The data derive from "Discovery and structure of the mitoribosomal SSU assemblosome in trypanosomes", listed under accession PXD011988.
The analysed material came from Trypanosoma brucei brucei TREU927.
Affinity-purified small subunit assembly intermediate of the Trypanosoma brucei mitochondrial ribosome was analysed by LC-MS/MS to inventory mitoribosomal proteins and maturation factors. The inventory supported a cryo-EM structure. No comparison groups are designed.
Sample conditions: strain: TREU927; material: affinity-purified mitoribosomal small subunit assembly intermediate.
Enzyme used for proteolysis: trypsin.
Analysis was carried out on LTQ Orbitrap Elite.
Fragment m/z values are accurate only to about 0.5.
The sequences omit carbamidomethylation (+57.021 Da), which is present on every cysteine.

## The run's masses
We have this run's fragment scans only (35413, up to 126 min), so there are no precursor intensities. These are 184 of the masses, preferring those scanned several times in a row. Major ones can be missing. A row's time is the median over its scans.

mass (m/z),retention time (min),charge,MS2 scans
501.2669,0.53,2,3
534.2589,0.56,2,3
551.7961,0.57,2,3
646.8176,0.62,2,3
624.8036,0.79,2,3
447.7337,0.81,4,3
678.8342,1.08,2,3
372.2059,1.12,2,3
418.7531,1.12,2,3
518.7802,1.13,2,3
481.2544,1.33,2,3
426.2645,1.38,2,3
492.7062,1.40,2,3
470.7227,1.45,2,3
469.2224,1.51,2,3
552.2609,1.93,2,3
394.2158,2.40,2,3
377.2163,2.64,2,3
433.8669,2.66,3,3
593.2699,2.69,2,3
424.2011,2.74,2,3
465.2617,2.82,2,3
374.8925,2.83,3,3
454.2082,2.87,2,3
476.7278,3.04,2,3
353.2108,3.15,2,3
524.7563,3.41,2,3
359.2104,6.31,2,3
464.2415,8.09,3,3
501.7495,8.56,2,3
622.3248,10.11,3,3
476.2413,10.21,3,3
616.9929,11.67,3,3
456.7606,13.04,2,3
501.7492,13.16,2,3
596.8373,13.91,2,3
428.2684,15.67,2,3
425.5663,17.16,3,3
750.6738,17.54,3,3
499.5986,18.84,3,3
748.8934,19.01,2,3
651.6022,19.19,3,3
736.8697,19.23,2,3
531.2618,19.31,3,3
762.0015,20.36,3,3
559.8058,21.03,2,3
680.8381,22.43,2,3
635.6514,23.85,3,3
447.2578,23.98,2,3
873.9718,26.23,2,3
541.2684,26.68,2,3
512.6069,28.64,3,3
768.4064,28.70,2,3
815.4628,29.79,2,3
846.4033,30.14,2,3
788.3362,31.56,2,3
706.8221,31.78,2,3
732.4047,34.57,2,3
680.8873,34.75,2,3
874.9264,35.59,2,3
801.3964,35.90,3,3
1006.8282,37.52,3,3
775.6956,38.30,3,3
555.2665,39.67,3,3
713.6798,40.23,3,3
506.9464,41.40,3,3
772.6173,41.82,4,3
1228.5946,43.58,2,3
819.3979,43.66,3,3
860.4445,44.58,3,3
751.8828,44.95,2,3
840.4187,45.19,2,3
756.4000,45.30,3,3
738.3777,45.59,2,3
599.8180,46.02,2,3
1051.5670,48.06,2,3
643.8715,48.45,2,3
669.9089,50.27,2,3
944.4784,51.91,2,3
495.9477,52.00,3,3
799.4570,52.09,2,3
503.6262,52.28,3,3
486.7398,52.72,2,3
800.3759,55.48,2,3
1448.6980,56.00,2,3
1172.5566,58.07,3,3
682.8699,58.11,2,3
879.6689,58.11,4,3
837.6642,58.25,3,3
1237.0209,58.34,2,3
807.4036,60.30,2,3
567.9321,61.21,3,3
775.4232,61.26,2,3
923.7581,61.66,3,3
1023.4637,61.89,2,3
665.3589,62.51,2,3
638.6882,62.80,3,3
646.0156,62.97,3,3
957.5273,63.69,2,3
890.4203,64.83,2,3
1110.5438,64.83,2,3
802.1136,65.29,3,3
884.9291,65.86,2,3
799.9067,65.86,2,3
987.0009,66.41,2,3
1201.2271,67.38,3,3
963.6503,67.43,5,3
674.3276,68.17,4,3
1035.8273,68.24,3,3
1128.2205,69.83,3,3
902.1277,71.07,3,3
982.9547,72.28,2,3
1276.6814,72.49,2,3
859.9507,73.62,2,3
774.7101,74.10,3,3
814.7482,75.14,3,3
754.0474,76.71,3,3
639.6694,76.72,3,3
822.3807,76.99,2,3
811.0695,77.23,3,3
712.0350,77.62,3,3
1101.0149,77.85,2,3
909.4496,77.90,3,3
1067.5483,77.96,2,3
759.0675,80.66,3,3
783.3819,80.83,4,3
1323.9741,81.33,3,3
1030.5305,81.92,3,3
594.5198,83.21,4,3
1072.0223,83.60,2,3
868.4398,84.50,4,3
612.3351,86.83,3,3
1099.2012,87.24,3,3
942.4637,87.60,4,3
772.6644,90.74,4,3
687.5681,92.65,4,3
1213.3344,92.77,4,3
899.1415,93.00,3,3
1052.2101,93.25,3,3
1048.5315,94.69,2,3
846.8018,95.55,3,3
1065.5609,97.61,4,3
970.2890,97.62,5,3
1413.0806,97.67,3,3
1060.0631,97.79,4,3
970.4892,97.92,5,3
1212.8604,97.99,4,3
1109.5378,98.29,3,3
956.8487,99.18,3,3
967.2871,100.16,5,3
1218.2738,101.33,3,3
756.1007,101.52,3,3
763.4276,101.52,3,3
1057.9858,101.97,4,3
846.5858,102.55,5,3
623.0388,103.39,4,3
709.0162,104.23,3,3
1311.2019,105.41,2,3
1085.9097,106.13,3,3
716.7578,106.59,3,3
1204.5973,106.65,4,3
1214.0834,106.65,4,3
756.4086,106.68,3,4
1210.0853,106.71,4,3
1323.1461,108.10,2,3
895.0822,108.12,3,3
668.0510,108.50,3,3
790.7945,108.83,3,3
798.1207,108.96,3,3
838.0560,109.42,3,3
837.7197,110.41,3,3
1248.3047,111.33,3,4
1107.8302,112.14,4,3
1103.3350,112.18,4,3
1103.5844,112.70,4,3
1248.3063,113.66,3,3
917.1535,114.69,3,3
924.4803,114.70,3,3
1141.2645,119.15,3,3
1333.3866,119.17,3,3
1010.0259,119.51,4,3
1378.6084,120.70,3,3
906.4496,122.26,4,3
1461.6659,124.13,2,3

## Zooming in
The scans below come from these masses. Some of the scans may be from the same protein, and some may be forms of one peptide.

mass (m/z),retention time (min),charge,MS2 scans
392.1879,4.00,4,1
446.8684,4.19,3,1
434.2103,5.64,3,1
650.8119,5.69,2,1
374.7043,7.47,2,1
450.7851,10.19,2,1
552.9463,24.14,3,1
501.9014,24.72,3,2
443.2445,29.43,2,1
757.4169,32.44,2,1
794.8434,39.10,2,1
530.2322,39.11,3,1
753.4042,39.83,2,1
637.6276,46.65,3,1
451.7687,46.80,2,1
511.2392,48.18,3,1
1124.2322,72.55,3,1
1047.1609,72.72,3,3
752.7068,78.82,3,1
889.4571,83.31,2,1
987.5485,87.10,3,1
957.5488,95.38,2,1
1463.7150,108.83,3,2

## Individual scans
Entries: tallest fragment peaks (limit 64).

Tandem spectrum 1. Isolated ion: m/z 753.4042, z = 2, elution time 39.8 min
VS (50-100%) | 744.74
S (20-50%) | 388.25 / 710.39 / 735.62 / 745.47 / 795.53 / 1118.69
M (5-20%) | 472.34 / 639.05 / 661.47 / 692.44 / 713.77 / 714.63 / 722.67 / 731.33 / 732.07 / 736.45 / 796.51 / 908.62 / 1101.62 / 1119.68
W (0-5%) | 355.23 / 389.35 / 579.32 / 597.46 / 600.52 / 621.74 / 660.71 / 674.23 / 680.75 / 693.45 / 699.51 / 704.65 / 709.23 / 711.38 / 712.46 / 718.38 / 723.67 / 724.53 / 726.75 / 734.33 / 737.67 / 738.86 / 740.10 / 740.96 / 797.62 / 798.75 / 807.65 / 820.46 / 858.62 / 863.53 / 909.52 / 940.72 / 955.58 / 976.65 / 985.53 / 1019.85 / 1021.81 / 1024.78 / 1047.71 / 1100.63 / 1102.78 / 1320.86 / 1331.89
Likeliest peptide: no peptide assigned

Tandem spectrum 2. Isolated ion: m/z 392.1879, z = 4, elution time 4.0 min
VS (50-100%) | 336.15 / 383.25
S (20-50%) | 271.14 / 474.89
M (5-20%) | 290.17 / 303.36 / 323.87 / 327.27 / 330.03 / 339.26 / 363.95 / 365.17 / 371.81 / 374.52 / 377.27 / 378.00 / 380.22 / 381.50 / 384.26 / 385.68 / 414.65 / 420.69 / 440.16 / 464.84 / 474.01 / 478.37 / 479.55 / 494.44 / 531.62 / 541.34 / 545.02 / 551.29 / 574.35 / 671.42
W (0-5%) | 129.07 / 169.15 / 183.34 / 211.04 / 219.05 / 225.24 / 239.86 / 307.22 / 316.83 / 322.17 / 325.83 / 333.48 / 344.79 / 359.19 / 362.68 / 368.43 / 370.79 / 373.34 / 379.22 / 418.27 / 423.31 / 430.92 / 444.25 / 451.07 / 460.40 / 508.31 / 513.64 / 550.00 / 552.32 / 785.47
Likeliest peptide: ARHLTAMPHDECK (0.99)
Protein: LIM zinc-binding domain-containing protein (Tb06.28P18.570, Q585P1)
Annotation: 307.22 y2 | 551.29 y4 | 785.47 y6 | 494.44 y8²⁺ | 330.03 y8³⁺ | 545.02 y9²⁺ | 365.17 b3 | 478.37 b4 | 420.69 b11³⁺ | 474.01 b12³⁺ | 418.27 y3-H2O | 671.42 y5-NH3 | 552.32 y4 iso1

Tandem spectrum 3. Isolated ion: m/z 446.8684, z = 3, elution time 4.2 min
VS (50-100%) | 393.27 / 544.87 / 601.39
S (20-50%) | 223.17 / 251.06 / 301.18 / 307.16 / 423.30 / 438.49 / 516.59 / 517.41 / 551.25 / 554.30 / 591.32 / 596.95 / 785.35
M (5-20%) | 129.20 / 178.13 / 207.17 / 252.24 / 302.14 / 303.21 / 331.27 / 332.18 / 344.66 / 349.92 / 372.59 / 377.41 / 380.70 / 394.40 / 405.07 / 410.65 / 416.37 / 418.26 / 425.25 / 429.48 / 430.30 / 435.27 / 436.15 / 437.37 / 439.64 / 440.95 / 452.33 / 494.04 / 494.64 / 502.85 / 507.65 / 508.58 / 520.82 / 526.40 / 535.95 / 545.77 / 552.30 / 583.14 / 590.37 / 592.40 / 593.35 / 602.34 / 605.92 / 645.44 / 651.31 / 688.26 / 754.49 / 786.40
Against scan 2, this peptide measures about 227.14 Da lighter. The peaks in common include scan 2's y2, y4, y6 and y9²⁺. Moved by the same mass: scan 2's b4 to 251.06 (b2 here).
Likeliest peptide: HLTAMPHDECK (0.99)
Protein: LIM zinc-binding domain-containing protein (Tb06.28P18.570, Q585P1)
Annotation: 307.16 y2 | 551.25 y4 | 688.26 y5 | 344.66 y5²⁺ | 785.35 y6 | 393.27 y6²⁺ | 544.87 y9²⁺ | 601.39 y10²⁺ | 251.06 b2 | 423.30 b4 | 554.30 b5 | 651.31 b6 | 452.33 b8²⁺ | 516.59 b9²⁺ | 596.95 b10²⁺ | 129.20 y1-H2O | 223.17 a2 | 440.95 precursor-H2O³⁺ | 552.30 y4 iso1 | 786.40 y6 iso1

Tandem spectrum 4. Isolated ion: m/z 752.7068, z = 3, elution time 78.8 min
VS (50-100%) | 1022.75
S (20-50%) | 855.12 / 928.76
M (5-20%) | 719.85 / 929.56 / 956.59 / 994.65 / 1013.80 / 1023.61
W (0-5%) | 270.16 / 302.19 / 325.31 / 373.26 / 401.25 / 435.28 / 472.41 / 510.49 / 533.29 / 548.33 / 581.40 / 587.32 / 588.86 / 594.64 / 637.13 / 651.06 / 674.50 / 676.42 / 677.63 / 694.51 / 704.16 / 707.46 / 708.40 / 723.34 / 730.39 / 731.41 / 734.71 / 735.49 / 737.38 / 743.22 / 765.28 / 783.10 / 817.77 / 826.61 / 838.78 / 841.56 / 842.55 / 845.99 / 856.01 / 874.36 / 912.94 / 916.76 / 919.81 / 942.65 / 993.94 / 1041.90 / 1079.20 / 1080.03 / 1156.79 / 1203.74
Likeliest peptide: VLGMFGSGTEHAIDFLASFEK (0.99)
Protein: Sulfotransferase (Tb07.5F10.860, Q57UM1)
Annotation: 510.49 y4 | 581.40 y5 | 841.56 y7 | 956.59 y8 | 783.10 y14²⁺ | 826.61 y15²⁺ | 855.12 y16²⁺ | 928.76 y17²⁺ | 993.94 y18²⁺ | 1022.75 y19²⁺ | 1079.20 y20²⁺ | 719.85 y20³⁺ | 270.16 b3 | 548.33 b5 | 842.55 y7 iso1

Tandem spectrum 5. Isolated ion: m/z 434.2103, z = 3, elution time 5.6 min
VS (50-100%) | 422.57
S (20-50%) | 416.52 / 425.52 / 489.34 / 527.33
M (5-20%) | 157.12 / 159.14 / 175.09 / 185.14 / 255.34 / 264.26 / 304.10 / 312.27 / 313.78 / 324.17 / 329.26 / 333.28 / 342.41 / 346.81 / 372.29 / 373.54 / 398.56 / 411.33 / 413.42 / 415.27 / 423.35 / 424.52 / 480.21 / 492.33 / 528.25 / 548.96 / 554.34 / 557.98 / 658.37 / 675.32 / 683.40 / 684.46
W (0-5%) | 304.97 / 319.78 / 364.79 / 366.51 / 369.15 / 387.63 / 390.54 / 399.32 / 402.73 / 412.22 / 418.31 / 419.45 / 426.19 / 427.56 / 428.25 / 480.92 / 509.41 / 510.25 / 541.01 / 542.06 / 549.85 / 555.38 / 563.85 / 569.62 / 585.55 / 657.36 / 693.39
Likeliest peptide: WHTSYVNTHR (0.99)
Protein: LIM zinc-binding domain-containing protein (Tb06.28P18.570, Q585P1)
Annotation: 175.09 y1 | 312.27 y2 | 413.42 y3 | 527.33 y4 | 313.78 y5²⁺ | 489.34 y8²⁺ | 557.98 y9²⁺ | 324.17 b2 | 425.52 b3 | 675.32 b5 | 548.96 y9-H2O²⁺ | 528.25 y4 iso1

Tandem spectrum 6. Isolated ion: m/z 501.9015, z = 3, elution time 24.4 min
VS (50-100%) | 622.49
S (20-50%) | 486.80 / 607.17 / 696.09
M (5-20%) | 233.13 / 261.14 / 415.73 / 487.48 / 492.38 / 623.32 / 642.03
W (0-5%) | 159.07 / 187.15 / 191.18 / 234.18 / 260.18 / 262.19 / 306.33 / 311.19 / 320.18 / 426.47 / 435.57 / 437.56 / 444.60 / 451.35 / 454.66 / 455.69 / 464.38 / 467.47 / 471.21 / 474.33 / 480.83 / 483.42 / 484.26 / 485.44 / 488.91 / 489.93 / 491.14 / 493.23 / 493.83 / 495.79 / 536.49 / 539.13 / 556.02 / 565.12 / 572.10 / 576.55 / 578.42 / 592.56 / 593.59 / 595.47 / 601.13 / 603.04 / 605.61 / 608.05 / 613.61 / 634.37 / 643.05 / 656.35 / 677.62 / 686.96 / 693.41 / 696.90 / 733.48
Likeliest peptide: no confident match

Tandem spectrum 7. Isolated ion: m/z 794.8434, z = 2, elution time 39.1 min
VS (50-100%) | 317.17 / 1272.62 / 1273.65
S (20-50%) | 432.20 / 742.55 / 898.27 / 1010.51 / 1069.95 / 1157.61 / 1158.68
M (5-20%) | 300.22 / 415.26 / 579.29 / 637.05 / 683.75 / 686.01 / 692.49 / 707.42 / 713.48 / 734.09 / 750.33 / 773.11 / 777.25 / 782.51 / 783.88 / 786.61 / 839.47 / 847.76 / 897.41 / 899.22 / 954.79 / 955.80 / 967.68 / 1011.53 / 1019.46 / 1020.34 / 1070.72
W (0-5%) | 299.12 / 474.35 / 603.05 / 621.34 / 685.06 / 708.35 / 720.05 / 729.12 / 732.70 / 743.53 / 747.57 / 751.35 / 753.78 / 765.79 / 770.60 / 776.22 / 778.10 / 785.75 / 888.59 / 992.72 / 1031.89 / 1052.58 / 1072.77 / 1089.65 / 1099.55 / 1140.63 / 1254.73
Likeliest peptide: HSHQMEFLFDPNS (0.99)
Protein: LIM zinc-binding domain-containing protein (Tb06.28P18.570, Q585P1)
Annotation: 317.17 y3 | 432.20 y4 | 579.29 y5 | 692.49 y6 | 839.47 y7 | 1099.55 y9 | 621.34 b5 | 750.33 b6 | 897.41 b7 | 1010.51 b8 | 1157.61 b9 | 1272.62 b10 | 637.05 b10²⁺ | 742.55 b12²⁺ | 299.12 y3-H2O | 300.22 y3-NH3 | 415.26 y4-NH3 | 1140.63 b9-NH3 | 751.35 b6 iso1 | 1011.53 b8 iso1 | 1158.68 b9 iso1 | 1273.65 b10 iso1

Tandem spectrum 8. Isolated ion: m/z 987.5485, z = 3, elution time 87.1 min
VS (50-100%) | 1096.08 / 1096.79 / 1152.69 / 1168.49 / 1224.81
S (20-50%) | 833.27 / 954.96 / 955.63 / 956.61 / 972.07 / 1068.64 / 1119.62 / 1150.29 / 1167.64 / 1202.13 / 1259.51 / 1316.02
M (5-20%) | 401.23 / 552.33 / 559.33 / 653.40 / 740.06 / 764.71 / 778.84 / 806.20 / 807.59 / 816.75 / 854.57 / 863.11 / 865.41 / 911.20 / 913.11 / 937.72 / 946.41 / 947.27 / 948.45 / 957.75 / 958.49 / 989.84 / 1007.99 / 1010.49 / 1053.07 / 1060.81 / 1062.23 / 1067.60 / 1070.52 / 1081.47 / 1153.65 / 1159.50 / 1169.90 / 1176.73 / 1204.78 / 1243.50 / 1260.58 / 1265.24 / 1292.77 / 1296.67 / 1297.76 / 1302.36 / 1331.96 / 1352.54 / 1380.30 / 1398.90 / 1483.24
Likeliest peptide: unidentified

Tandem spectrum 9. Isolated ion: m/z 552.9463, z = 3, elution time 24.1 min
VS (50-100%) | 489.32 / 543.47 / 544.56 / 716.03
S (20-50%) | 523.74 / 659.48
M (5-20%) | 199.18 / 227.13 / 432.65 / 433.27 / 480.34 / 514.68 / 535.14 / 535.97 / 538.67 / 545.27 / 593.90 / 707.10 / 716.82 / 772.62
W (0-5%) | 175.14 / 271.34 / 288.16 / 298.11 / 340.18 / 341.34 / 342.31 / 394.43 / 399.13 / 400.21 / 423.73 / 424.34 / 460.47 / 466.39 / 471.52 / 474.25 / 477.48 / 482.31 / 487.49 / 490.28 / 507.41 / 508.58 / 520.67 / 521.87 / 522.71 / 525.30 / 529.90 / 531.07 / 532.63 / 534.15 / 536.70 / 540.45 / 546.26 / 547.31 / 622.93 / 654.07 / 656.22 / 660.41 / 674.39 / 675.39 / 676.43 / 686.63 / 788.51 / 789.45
Likeliest peptide: ILIMTDQDADGSHIK (0.99)
Protein: DNA topoisomerase 2 (TOP2, P12531)
Annotation: 543.47 y10²⁺ | 593.90 y11²⁺ | 659.48 y12²⁺ | 716.03 y13²⁺ | 772.62 y14²⁺ | 227.13 b2 | 340.18 b3

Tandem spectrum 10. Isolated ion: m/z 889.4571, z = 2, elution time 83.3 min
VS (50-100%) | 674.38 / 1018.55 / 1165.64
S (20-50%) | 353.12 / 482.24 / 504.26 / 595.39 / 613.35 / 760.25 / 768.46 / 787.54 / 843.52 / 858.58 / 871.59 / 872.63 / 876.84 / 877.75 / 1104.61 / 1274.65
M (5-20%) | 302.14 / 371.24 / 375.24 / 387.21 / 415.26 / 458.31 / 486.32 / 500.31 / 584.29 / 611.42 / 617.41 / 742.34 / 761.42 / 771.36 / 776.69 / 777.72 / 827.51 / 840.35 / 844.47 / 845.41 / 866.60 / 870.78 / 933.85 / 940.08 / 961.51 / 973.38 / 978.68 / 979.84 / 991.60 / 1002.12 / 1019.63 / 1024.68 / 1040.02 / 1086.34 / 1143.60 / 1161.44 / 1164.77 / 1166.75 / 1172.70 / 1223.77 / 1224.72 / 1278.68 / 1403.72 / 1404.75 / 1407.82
Likeliest peptide: ELQELFCALGLELDK (0.99)
Protein: DNA topoisomerase 2 (TOP2, P12531)
Annotation: 375.24 y3 | 504.26 y4 | 617.41 y5 | 674.38 y6 | 787.54 y7 | 858.58 y8 | 1018.55 y9 | 1165.64 y10 | 1278.68 y11 | 1407.82 y12 | 768.46 y13²⁺ | 371.24 b3 | 500.31 b4 | 613.35 b5 | 760.25 b6 | 991.60 b8 | 1104.61 b9 | 1274.65 b11 | 1403.72 b12 | 486.32 y4-H2O | 482.24 b4-H2O | 595.39 b5-H2O | 742.34 b6-H2O | 973.38 b8-H2O | 1143.60 b10-H2O | 761.42 b6 iso1 | 1019.63 y9 iso1 | 1166.75 y10 iso1 | 1404.75 b12 iso1

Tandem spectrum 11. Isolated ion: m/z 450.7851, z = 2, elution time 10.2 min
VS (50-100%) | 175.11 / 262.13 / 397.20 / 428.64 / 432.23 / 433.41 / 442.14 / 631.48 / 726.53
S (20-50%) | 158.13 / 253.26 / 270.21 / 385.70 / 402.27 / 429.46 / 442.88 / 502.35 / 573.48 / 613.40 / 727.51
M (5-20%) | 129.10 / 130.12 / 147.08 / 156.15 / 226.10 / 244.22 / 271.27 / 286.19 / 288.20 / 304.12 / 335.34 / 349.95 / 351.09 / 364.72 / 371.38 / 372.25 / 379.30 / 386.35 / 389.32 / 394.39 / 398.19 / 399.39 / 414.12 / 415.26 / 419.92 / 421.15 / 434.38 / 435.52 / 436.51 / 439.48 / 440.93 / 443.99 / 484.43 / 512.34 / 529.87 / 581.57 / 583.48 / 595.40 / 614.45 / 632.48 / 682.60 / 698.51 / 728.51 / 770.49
Likeliest peptide: IREITLR (0.90)
Annotation: 175.11 y1 | 288.20 y2 | 389.32 y3 | 502.35 y4 | 631.48 y5 | 394.39 y6²⁺ | 270.21 b2 | 399.39 b3 | 512.34 b4 | 613.40 b5 | 726.53 b6 | 158.13 y1-NH3 | 770.49 y6-NH3 | 253.26 b2-NH3 | 595.40 b5-H2O | 442.14 precursor-H2O²⁺ | 614.45 b5 iso1 | 632.48 y5 iso1 | 727.51 b6 iso1

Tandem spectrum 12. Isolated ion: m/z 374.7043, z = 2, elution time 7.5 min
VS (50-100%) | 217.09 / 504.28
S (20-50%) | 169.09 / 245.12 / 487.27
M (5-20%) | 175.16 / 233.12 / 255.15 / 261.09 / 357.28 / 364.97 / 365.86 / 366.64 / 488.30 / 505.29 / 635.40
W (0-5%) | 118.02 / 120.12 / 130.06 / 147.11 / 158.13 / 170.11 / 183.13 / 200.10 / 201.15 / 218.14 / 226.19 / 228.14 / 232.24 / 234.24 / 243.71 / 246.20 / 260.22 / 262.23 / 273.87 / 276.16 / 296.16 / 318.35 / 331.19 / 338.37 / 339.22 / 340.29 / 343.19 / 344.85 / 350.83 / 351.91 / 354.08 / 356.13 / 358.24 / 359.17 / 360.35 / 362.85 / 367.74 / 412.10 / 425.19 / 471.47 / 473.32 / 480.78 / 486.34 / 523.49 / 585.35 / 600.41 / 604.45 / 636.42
Likeliest peptide: none found

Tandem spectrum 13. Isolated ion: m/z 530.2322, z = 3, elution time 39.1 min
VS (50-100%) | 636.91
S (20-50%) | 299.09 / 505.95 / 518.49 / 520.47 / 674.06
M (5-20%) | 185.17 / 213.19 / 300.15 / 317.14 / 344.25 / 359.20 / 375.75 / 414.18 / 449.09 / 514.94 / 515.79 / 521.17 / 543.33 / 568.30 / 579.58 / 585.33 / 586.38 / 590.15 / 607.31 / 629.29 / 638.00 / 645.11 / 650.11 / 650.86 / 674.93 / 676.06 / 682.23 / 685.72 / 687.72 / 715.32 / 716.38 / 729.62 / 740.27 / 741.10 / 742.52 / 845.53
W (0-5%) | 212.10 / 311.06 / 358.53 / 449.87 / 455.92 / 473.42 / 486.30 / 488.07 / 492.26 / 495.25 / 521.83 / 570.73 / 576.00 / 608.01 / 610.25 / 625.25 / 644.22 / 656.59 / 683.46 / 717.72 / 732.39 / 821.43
The same neutral mass as scan 7, in a different charge state and at about the same time. The peaks in common include that scan's b10²⁺, b12²⁺ and y3.
Likeliest peptide: HSHQMEFLFDPNS (0.99)
Protein: LIM zinc-binding domain-containing protein (Tb06.28P18.570, Q585P1)
Annotation: 317.14 y3 | 449.09 b7²⁺ | 505.95 b8²⁺ | 579.58 b9²⁺ | 636.91 b10²⁺ | 742.52 b12²⁺ | 299.09 y3-H2O | 414.18 y4-H2O

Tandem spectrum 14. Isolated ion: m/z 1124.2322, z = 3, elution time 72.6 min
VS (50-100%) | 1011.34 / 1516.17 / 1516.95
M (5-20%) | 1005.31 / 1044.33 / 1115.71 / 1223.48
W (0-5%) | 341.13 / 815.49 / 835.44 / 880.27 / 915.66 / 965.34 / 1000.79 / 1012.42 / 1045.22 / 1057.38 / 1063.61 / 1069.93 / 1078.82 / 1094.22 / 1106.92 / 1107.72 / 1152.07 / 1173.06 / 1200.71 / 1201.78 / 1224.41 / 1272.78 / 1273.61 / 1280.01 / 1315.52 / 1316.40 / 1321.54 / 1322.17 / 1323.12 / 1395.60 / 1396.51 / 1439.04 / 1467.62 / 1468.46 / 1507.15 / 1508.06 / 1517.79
Likeliest peptide: VAAVPGSCALTCALAVAGVTTSLHEVSATADTNR (0.90)
Protein: Tetrapyrrole methylase domain-containing protein (Tb09.211.3170, Q38DI8)
Annotation: 1223.48 y24²⁺ | 1315.52 y26²⁺ | 1395.60 y27²⁺ | 1467.62 y29²⁺ | 1516.17 y30²⁺ | 1044.33 y31³⁺ | 341.13 b4

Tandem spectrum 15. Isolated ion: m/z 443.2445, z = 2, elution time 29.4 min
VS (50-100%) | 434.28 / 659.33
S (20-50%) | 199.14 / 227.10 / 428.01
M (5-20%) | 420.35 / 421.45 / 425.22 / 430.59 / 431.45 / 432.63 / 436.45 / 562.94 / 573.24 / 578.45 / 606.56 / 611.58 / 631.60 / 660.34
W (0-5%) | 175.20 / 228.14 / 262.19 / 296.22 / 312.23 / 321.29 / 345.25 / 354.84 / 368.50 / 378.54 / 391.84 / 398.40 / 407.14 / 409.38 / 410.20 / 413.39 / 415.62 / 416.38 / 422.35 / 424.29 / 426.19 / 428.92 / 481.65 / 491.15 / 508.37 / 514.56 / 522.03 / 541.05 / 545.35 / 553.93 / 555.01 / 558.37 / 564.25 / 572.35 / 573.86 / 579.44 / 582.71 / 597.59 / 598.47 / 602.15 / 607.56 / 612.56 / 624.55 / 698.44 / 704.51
Likeliest peptide: LLSFYSR (0.99)
Protein: Tetrapyrrole methylase domain-containing protein (Tb09.211.3170, Q38DI8)
Annotation: 175.20 y1 | 262.19 y2 | 425.22 y3 | 572.35 y4 | 659.33 y5 | 227.10 b2 | 296.22 b3-H2O | 199.14 a2 | 434.28 precursor-H2O²⁺ | 426.19 y3 iso1 | 660.34 y5 iso1

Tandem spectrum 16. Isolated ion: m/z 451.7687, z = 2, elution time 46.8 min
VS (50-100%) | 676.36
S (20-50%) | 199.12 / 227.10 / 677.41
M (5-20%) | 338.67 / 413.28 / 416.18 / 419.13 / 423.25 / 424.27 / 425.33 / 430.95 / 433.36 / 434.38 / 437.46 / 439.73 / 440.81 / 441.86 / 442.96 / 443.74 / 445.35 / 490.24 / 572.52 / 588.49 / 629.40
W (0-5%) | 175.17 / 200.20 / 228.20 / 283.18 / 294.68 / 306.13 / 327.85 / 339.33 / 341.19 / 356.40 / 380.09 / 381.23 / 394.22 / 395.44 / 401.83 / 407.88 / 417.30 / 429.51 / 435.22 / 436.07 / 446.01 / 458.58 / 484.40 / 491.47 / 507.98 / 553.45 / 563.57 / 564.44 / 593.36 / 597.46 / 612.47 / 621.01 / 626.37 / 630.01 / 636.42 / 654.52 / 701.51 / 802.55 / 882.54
Likeliest peptide: IIWALMR (0.90)
Protein: DNA topoisomerase 2 (TOP2, P12531)
Annotation: 175.17 y1 | 306.13 y2 | 419.13 y3 | 490.24 y4 | 676.36 y5 | 338.67 y5²⁺ | 227.10 b2 | 413.28 b3 | 484.40 b4 | 597.46 b5 | 199.12 a2 | 677.41 y5 iso1

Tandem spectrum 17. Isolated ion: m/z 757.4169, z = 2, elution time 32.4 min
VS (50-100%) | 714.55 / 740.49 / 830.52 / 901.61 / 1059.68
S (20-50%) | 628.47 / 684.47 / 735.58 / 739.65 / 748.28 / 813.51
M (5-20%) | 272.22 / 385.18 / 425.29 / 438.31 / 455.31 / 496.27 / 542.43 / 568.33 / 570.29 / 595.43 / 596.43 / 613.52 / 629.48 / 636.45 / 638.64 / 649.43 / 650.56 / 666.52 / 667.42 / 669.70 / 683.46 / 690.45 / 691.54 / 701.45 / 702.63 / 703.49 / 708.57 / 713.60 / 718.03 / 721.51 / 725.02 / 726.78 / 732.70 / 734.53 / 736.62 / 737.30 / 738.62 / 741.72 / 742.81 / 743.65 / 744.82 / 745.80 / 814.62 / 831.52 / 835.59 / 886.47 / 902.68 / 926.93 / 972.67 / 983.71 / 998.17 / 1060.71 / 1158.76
Likeliest peptide: ANVAVSAAPSSIADIK (0.90)
Protein: Sulfotransferase (Tb07.5F10.860, Q57UM1)
Annotation: 830.52 y8 | 901.61 y9 | 972.67 y10 | 1059.68 y11 | 1158.76 y12 | 455.31 b5 | 613.52 b7 | 684.47 b8 | 628.47 y6-H2O | 813.51 y8-NH3 | 438.31 b5-NH3 | 595.43 b7-H2O | 596.43 b7-NH3 | 666.52 b8-H2O | 667.42 b8-NH3 | 814.62 y8-NH3 iso1 | 831.52 y8 iso1 | 902.68 y9 iso1 | 1060.71 y11 iso1

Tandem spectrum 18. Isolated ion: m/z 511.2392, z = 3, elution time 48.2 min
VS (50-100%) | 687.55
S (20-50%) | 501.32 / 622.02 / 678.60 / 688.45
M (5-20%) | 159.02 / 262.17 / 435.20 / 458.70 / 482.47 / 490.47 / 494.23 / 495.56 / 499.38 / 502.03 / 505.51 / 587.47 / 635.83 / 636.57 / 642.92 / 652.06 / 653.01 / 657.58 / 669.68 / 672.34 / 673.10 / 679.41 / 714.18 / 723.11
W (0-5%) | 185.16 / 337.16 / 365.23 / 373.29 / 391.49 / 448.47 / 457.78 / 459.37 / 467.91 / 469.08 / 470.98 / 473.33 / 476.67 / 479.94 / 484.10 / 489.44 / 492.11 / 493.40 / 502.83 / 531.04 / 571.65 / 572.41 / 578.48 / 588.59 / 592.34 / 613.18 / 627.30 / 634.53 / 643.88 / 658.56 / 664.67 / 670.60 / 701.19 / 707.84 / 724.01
Likeliest peptide: SDGDGGATAAGAAAAVGGR (0.90)
Protein: DNA topoisomerase 2 (TOP2, P12531)
Annotation: 459.37 y5 | 672.34 y8 | 723.11 y18²⁺ | 502.03 b13²⁺

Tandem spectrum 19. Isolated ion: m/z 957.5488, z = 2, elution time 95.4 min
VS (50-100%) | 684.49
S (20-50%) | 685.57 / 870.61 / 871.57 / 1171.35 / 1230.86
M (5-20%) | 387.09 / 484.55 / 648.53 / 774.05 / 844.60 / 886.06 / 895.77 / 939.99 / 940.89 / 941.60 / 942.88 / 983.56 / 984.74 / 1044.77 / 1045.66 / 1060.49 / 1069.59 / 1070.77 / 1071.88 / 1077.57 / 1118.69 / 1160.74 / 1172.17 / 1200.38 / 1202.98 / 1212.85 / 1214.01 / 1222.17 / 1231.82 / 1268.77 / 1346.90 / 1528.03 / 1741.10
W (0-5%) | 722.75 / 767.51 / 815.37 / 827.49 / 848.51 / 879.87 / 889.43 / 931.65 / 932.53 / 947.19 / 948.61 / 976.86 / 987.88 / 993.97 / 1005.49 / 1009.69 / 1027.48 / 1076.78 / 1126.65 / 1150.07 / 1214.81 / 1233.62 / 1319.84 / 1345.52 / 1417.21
Likeliest peptide: GLVINAFESLWPSLLVR (0.90)
Protein: DNA topoisomerase 2 (TOP2, P12531)
Annotation: 387.09 y3 | 684.49 y6 | 870.61 y7 | 983.56 y8 | 1070.77 y9 | 1346.90 y11 | 844.60 b8 | 931.65 b9 | 1044.77 b10 | 1230.86 b11 | 1528.03 b14 | 827.49 b8-NH3 | 1212.85 b11-H2O | 948.61 precursor-H2O²⁺ | 685.57 y6 iso1 | 871.57 y7 iso1 | 1045.66 b10 iso1 | 1071.88 y9 iso1 | 1231.82 b11 iso1

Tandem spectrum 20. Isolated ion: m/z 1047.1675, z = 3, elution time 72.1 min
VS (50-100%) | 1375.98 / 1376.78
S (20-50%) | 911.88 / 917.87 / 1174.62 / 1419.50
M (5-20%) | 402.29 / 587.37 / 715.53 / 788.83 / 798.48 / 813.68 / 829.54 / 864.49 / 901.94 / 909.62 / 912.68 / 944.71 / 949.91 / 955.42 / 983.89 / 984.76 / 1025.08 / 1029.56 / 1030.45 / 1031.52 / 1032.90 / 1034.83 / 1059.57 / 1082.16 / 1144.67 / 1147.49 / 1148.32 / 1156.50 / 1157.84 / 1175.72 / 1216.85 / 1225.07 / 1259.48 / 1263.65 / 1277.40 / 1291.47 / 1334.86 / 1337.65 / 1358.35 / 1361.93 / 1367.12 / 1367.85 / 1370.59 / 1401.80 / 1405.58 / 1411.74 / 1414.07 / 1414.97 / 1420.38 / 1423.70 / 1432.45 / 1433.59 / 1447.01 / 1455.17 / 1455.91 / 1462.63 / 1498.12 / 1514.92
Likeliest peptide: LYIPEMVFGHLLTSSNYDDDNQNAVAGR (0.99)
Protein: DNA topoisomerase 2 (TOP2, P12531)
Annotation: 402.29 y4 | 587.37 y6 | 715.53 y7 | 829.54 y8 | 944.71 y9 | 1059.57 y10 | 1174.62 y11 | 1337.65 y12 | 813.68 y15²⁺ | 1375.98 y25²⁺ | 917.87 y25³⁺ | 1432.45 y26²⁺ | 955.42 y26³⁺ | 1414.07 b12 | 1514.92 b13 | 983.89 b17²⁺ | 1277.40 b22²⁺ | 1419.50 b25²⁺ | 1455.17 b26²⁺ | 1175.72 y11 iso1 | 1414.97 b12 iso1

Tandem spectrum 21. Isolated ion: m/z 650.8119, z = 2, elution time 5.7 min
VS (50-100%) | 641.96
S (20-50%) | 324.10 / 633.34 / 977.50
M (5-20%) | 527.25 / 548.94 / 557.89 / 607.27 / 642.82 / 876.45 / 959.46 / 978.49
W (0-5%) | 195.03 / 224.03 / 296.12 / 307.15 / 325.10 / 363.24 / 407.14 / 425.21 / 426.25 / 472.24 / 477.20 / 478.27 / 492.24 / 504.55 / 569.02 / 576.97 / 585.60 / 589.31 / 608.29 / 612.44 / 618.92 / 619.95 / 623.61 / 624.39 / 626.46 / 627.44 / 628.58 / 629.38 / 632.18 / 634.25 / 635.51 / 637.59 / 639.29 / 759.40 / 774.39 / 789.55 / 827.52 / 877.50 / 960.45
Same neutral mass as scan 5, in a different charge state and at about the same time. Shared peaks include scan 5's b2, b3, y4 and y9²⁺.
Likeliest peptide: WHTSYVNTHR (0.99)
Protein: LIM zinc-binding domain-containing protein (Tb06.28P18.570, Q585P1)
Annotation: 527.25 y4 | 626.46 y5 | 789.55 y6 | 876.45 y7 | 977.50 y8 | 557.89 y9²⁺ | 324.10 b2 | 425.21 b3 | 774.39 b6 | 959.46 y8-H2O | 307.15 b2-NH3 | 407.14 b3-H2O | 641.96 precursor-H2O²⁺ | 426.25 b3 iso1 | 627.44 y5 iso1 | 877.50 y7 iso1 | 978.49 y8 iso1

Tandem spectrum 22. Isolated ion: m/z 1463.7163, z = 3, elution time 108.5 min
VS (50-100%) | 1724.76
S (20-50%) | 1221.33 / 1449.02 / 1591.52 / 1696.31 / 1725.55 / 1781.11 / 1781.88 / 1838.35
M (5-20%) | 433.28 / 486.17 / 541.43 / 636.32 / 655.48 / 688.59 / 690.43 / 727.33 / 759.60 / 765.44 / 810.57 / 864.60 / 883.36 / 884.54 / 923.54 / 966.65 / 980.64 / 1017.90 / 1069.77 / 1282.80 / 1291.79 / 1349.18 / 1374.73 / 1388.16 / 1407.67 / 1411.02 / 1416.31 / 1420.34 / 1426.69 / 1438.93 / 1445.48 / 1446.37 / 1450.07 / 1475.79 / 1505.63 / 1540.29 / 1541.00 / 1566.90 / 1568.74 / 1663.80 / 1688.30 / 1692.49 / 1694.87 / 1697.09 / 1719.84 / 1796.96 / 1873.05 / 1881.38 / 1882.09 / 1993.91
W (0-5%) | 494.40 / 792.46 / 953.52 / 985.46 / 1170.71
Likeliest peptide: not identified

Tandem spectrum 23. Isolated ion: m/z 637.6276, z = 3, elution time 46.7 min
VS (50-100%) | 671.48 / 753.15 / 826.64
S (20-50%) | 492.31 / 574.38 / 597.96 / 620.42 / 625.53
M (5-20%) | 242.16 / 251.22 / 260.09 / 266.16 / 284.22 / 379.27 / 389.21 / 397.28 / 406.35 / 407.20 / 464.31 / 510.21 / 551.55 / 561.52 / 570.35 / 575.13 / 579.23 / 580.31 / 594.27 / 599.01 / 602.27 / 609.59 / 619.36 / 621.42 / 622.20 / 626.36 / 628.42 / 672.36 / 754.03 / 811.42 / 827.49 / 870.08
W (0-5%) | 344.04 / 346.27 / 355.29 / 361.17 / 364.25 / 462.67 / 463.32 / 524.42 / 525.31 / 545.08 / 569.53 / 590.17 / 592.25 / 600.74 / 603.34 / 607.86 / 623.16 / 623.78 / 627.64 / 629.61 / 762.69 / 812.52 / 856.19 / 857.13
Likeliest peptide: DGSFYFGNVLPESHGER (0.99)
Protein: Tetrapyrrole methylase domain-containing protein (Tb09.211.3170, Q38DI8)
Annotation: 361.17 y3 | 811.42 y7 | 406.35 y7²⁺ | 597.96 y11²⁺ | 671.48 y12²⁺ | 753.15 y13²⁺ | 826.64 y14²⁺ | 870.08 y15²⁺ | 580.31 y15³⁺ | 260.09 b3 | 570.35 b5 | 242.16 b3-H2O | 812.52 y7 iso1

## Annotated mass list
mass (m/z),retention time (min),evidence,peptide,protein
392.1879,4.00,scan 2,ARHLTAMPHDECK,Tb06.28P18.570
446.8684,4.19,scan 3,HLTAMPHDECK,Tb06.28P18.570
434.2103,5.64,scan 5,WHTSYVNTHR,Tb06.28P18.570
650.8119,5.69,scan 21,WHTSYVNTHR,Tb06.28P18.570
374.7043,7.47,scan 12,not assigned,-
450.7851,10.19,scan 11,IREITLR,-
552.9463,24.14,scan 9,ILIMTDQDADGSHIK,TOP2
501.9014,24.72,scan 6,not assigned,-
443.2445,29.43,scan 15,LLSFYSR,Tetrapyrrole methylase domain-containing protein (Q38DI8)
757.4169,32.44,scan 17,ANVAVSAAPSSIADIK,Tb07.5F10.860
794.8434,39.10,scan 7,HSHQMEFLFDPNS,Tb06.28P18.570
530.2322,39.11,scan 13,HSHQMEFLFDPNS,Tb06.28P18.570
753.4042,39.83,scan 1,not assigned,-
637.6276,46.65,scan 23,DGSFYFGNVLPESHGER,Tetrapyrrole methylase domain-containing protein (Q38DI8)
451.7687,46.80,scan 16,IIWALMR,TOP2
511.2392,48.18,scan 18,SDGDGGATAAGAAAAVGGR,TOP2
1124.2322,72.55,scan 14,VAAVPGSCALTCALAVAGVTTSLHEVSATADTNR,Tetrapyrrole methylase domain-containing protein (Q38DI8)
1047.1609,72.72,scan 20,LYIPEMVFGHLLTSSNYDDDNQNAVAGR,TOP2
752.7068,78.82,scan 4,VLGMFGSGTEHAIDFLASFEK,Tb07.5F10.860
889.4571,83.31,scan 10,ELQELFCALGLELDK,TOP2
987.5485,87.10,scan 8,not assigned,-
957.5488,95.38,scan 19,GLVINAFESLWPSLLVR,TOP2
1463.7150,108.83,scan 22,not assigned,-

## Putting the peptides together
- Scans 2, 3, 5, 7, 13 and 21: 4 peptides of LIM zinc-binding domain-containing protein (Tb06.28P18.570, Q585P1). These scans cover residues 43-55, 156-165 and 178-190 of its 190 residues.
- Scans 4 and 17: 2 peptides of Sulfotransferase (Tb07.5F10.860, Q57UM1). These scans cover residues 49-64 and 345-365 of its 504 residues.
- Scans 9, 10, 16, 18, 19 and 20: 6 peptides of DNA topoisomerase 2 (TOP2, P12531). These scans cover residues 109-136, 483-497, 510-541, 695-701 and 1170-1188 of its 1221 residues.
- Scans 14, 15 and 23: 3 peptides of Tetrapyrrole methylase domain-containing protein (Tb09.211.3170, Q38DI8). These scans cover residues 181-214, 228-244 and 305-311 of its 418 residues.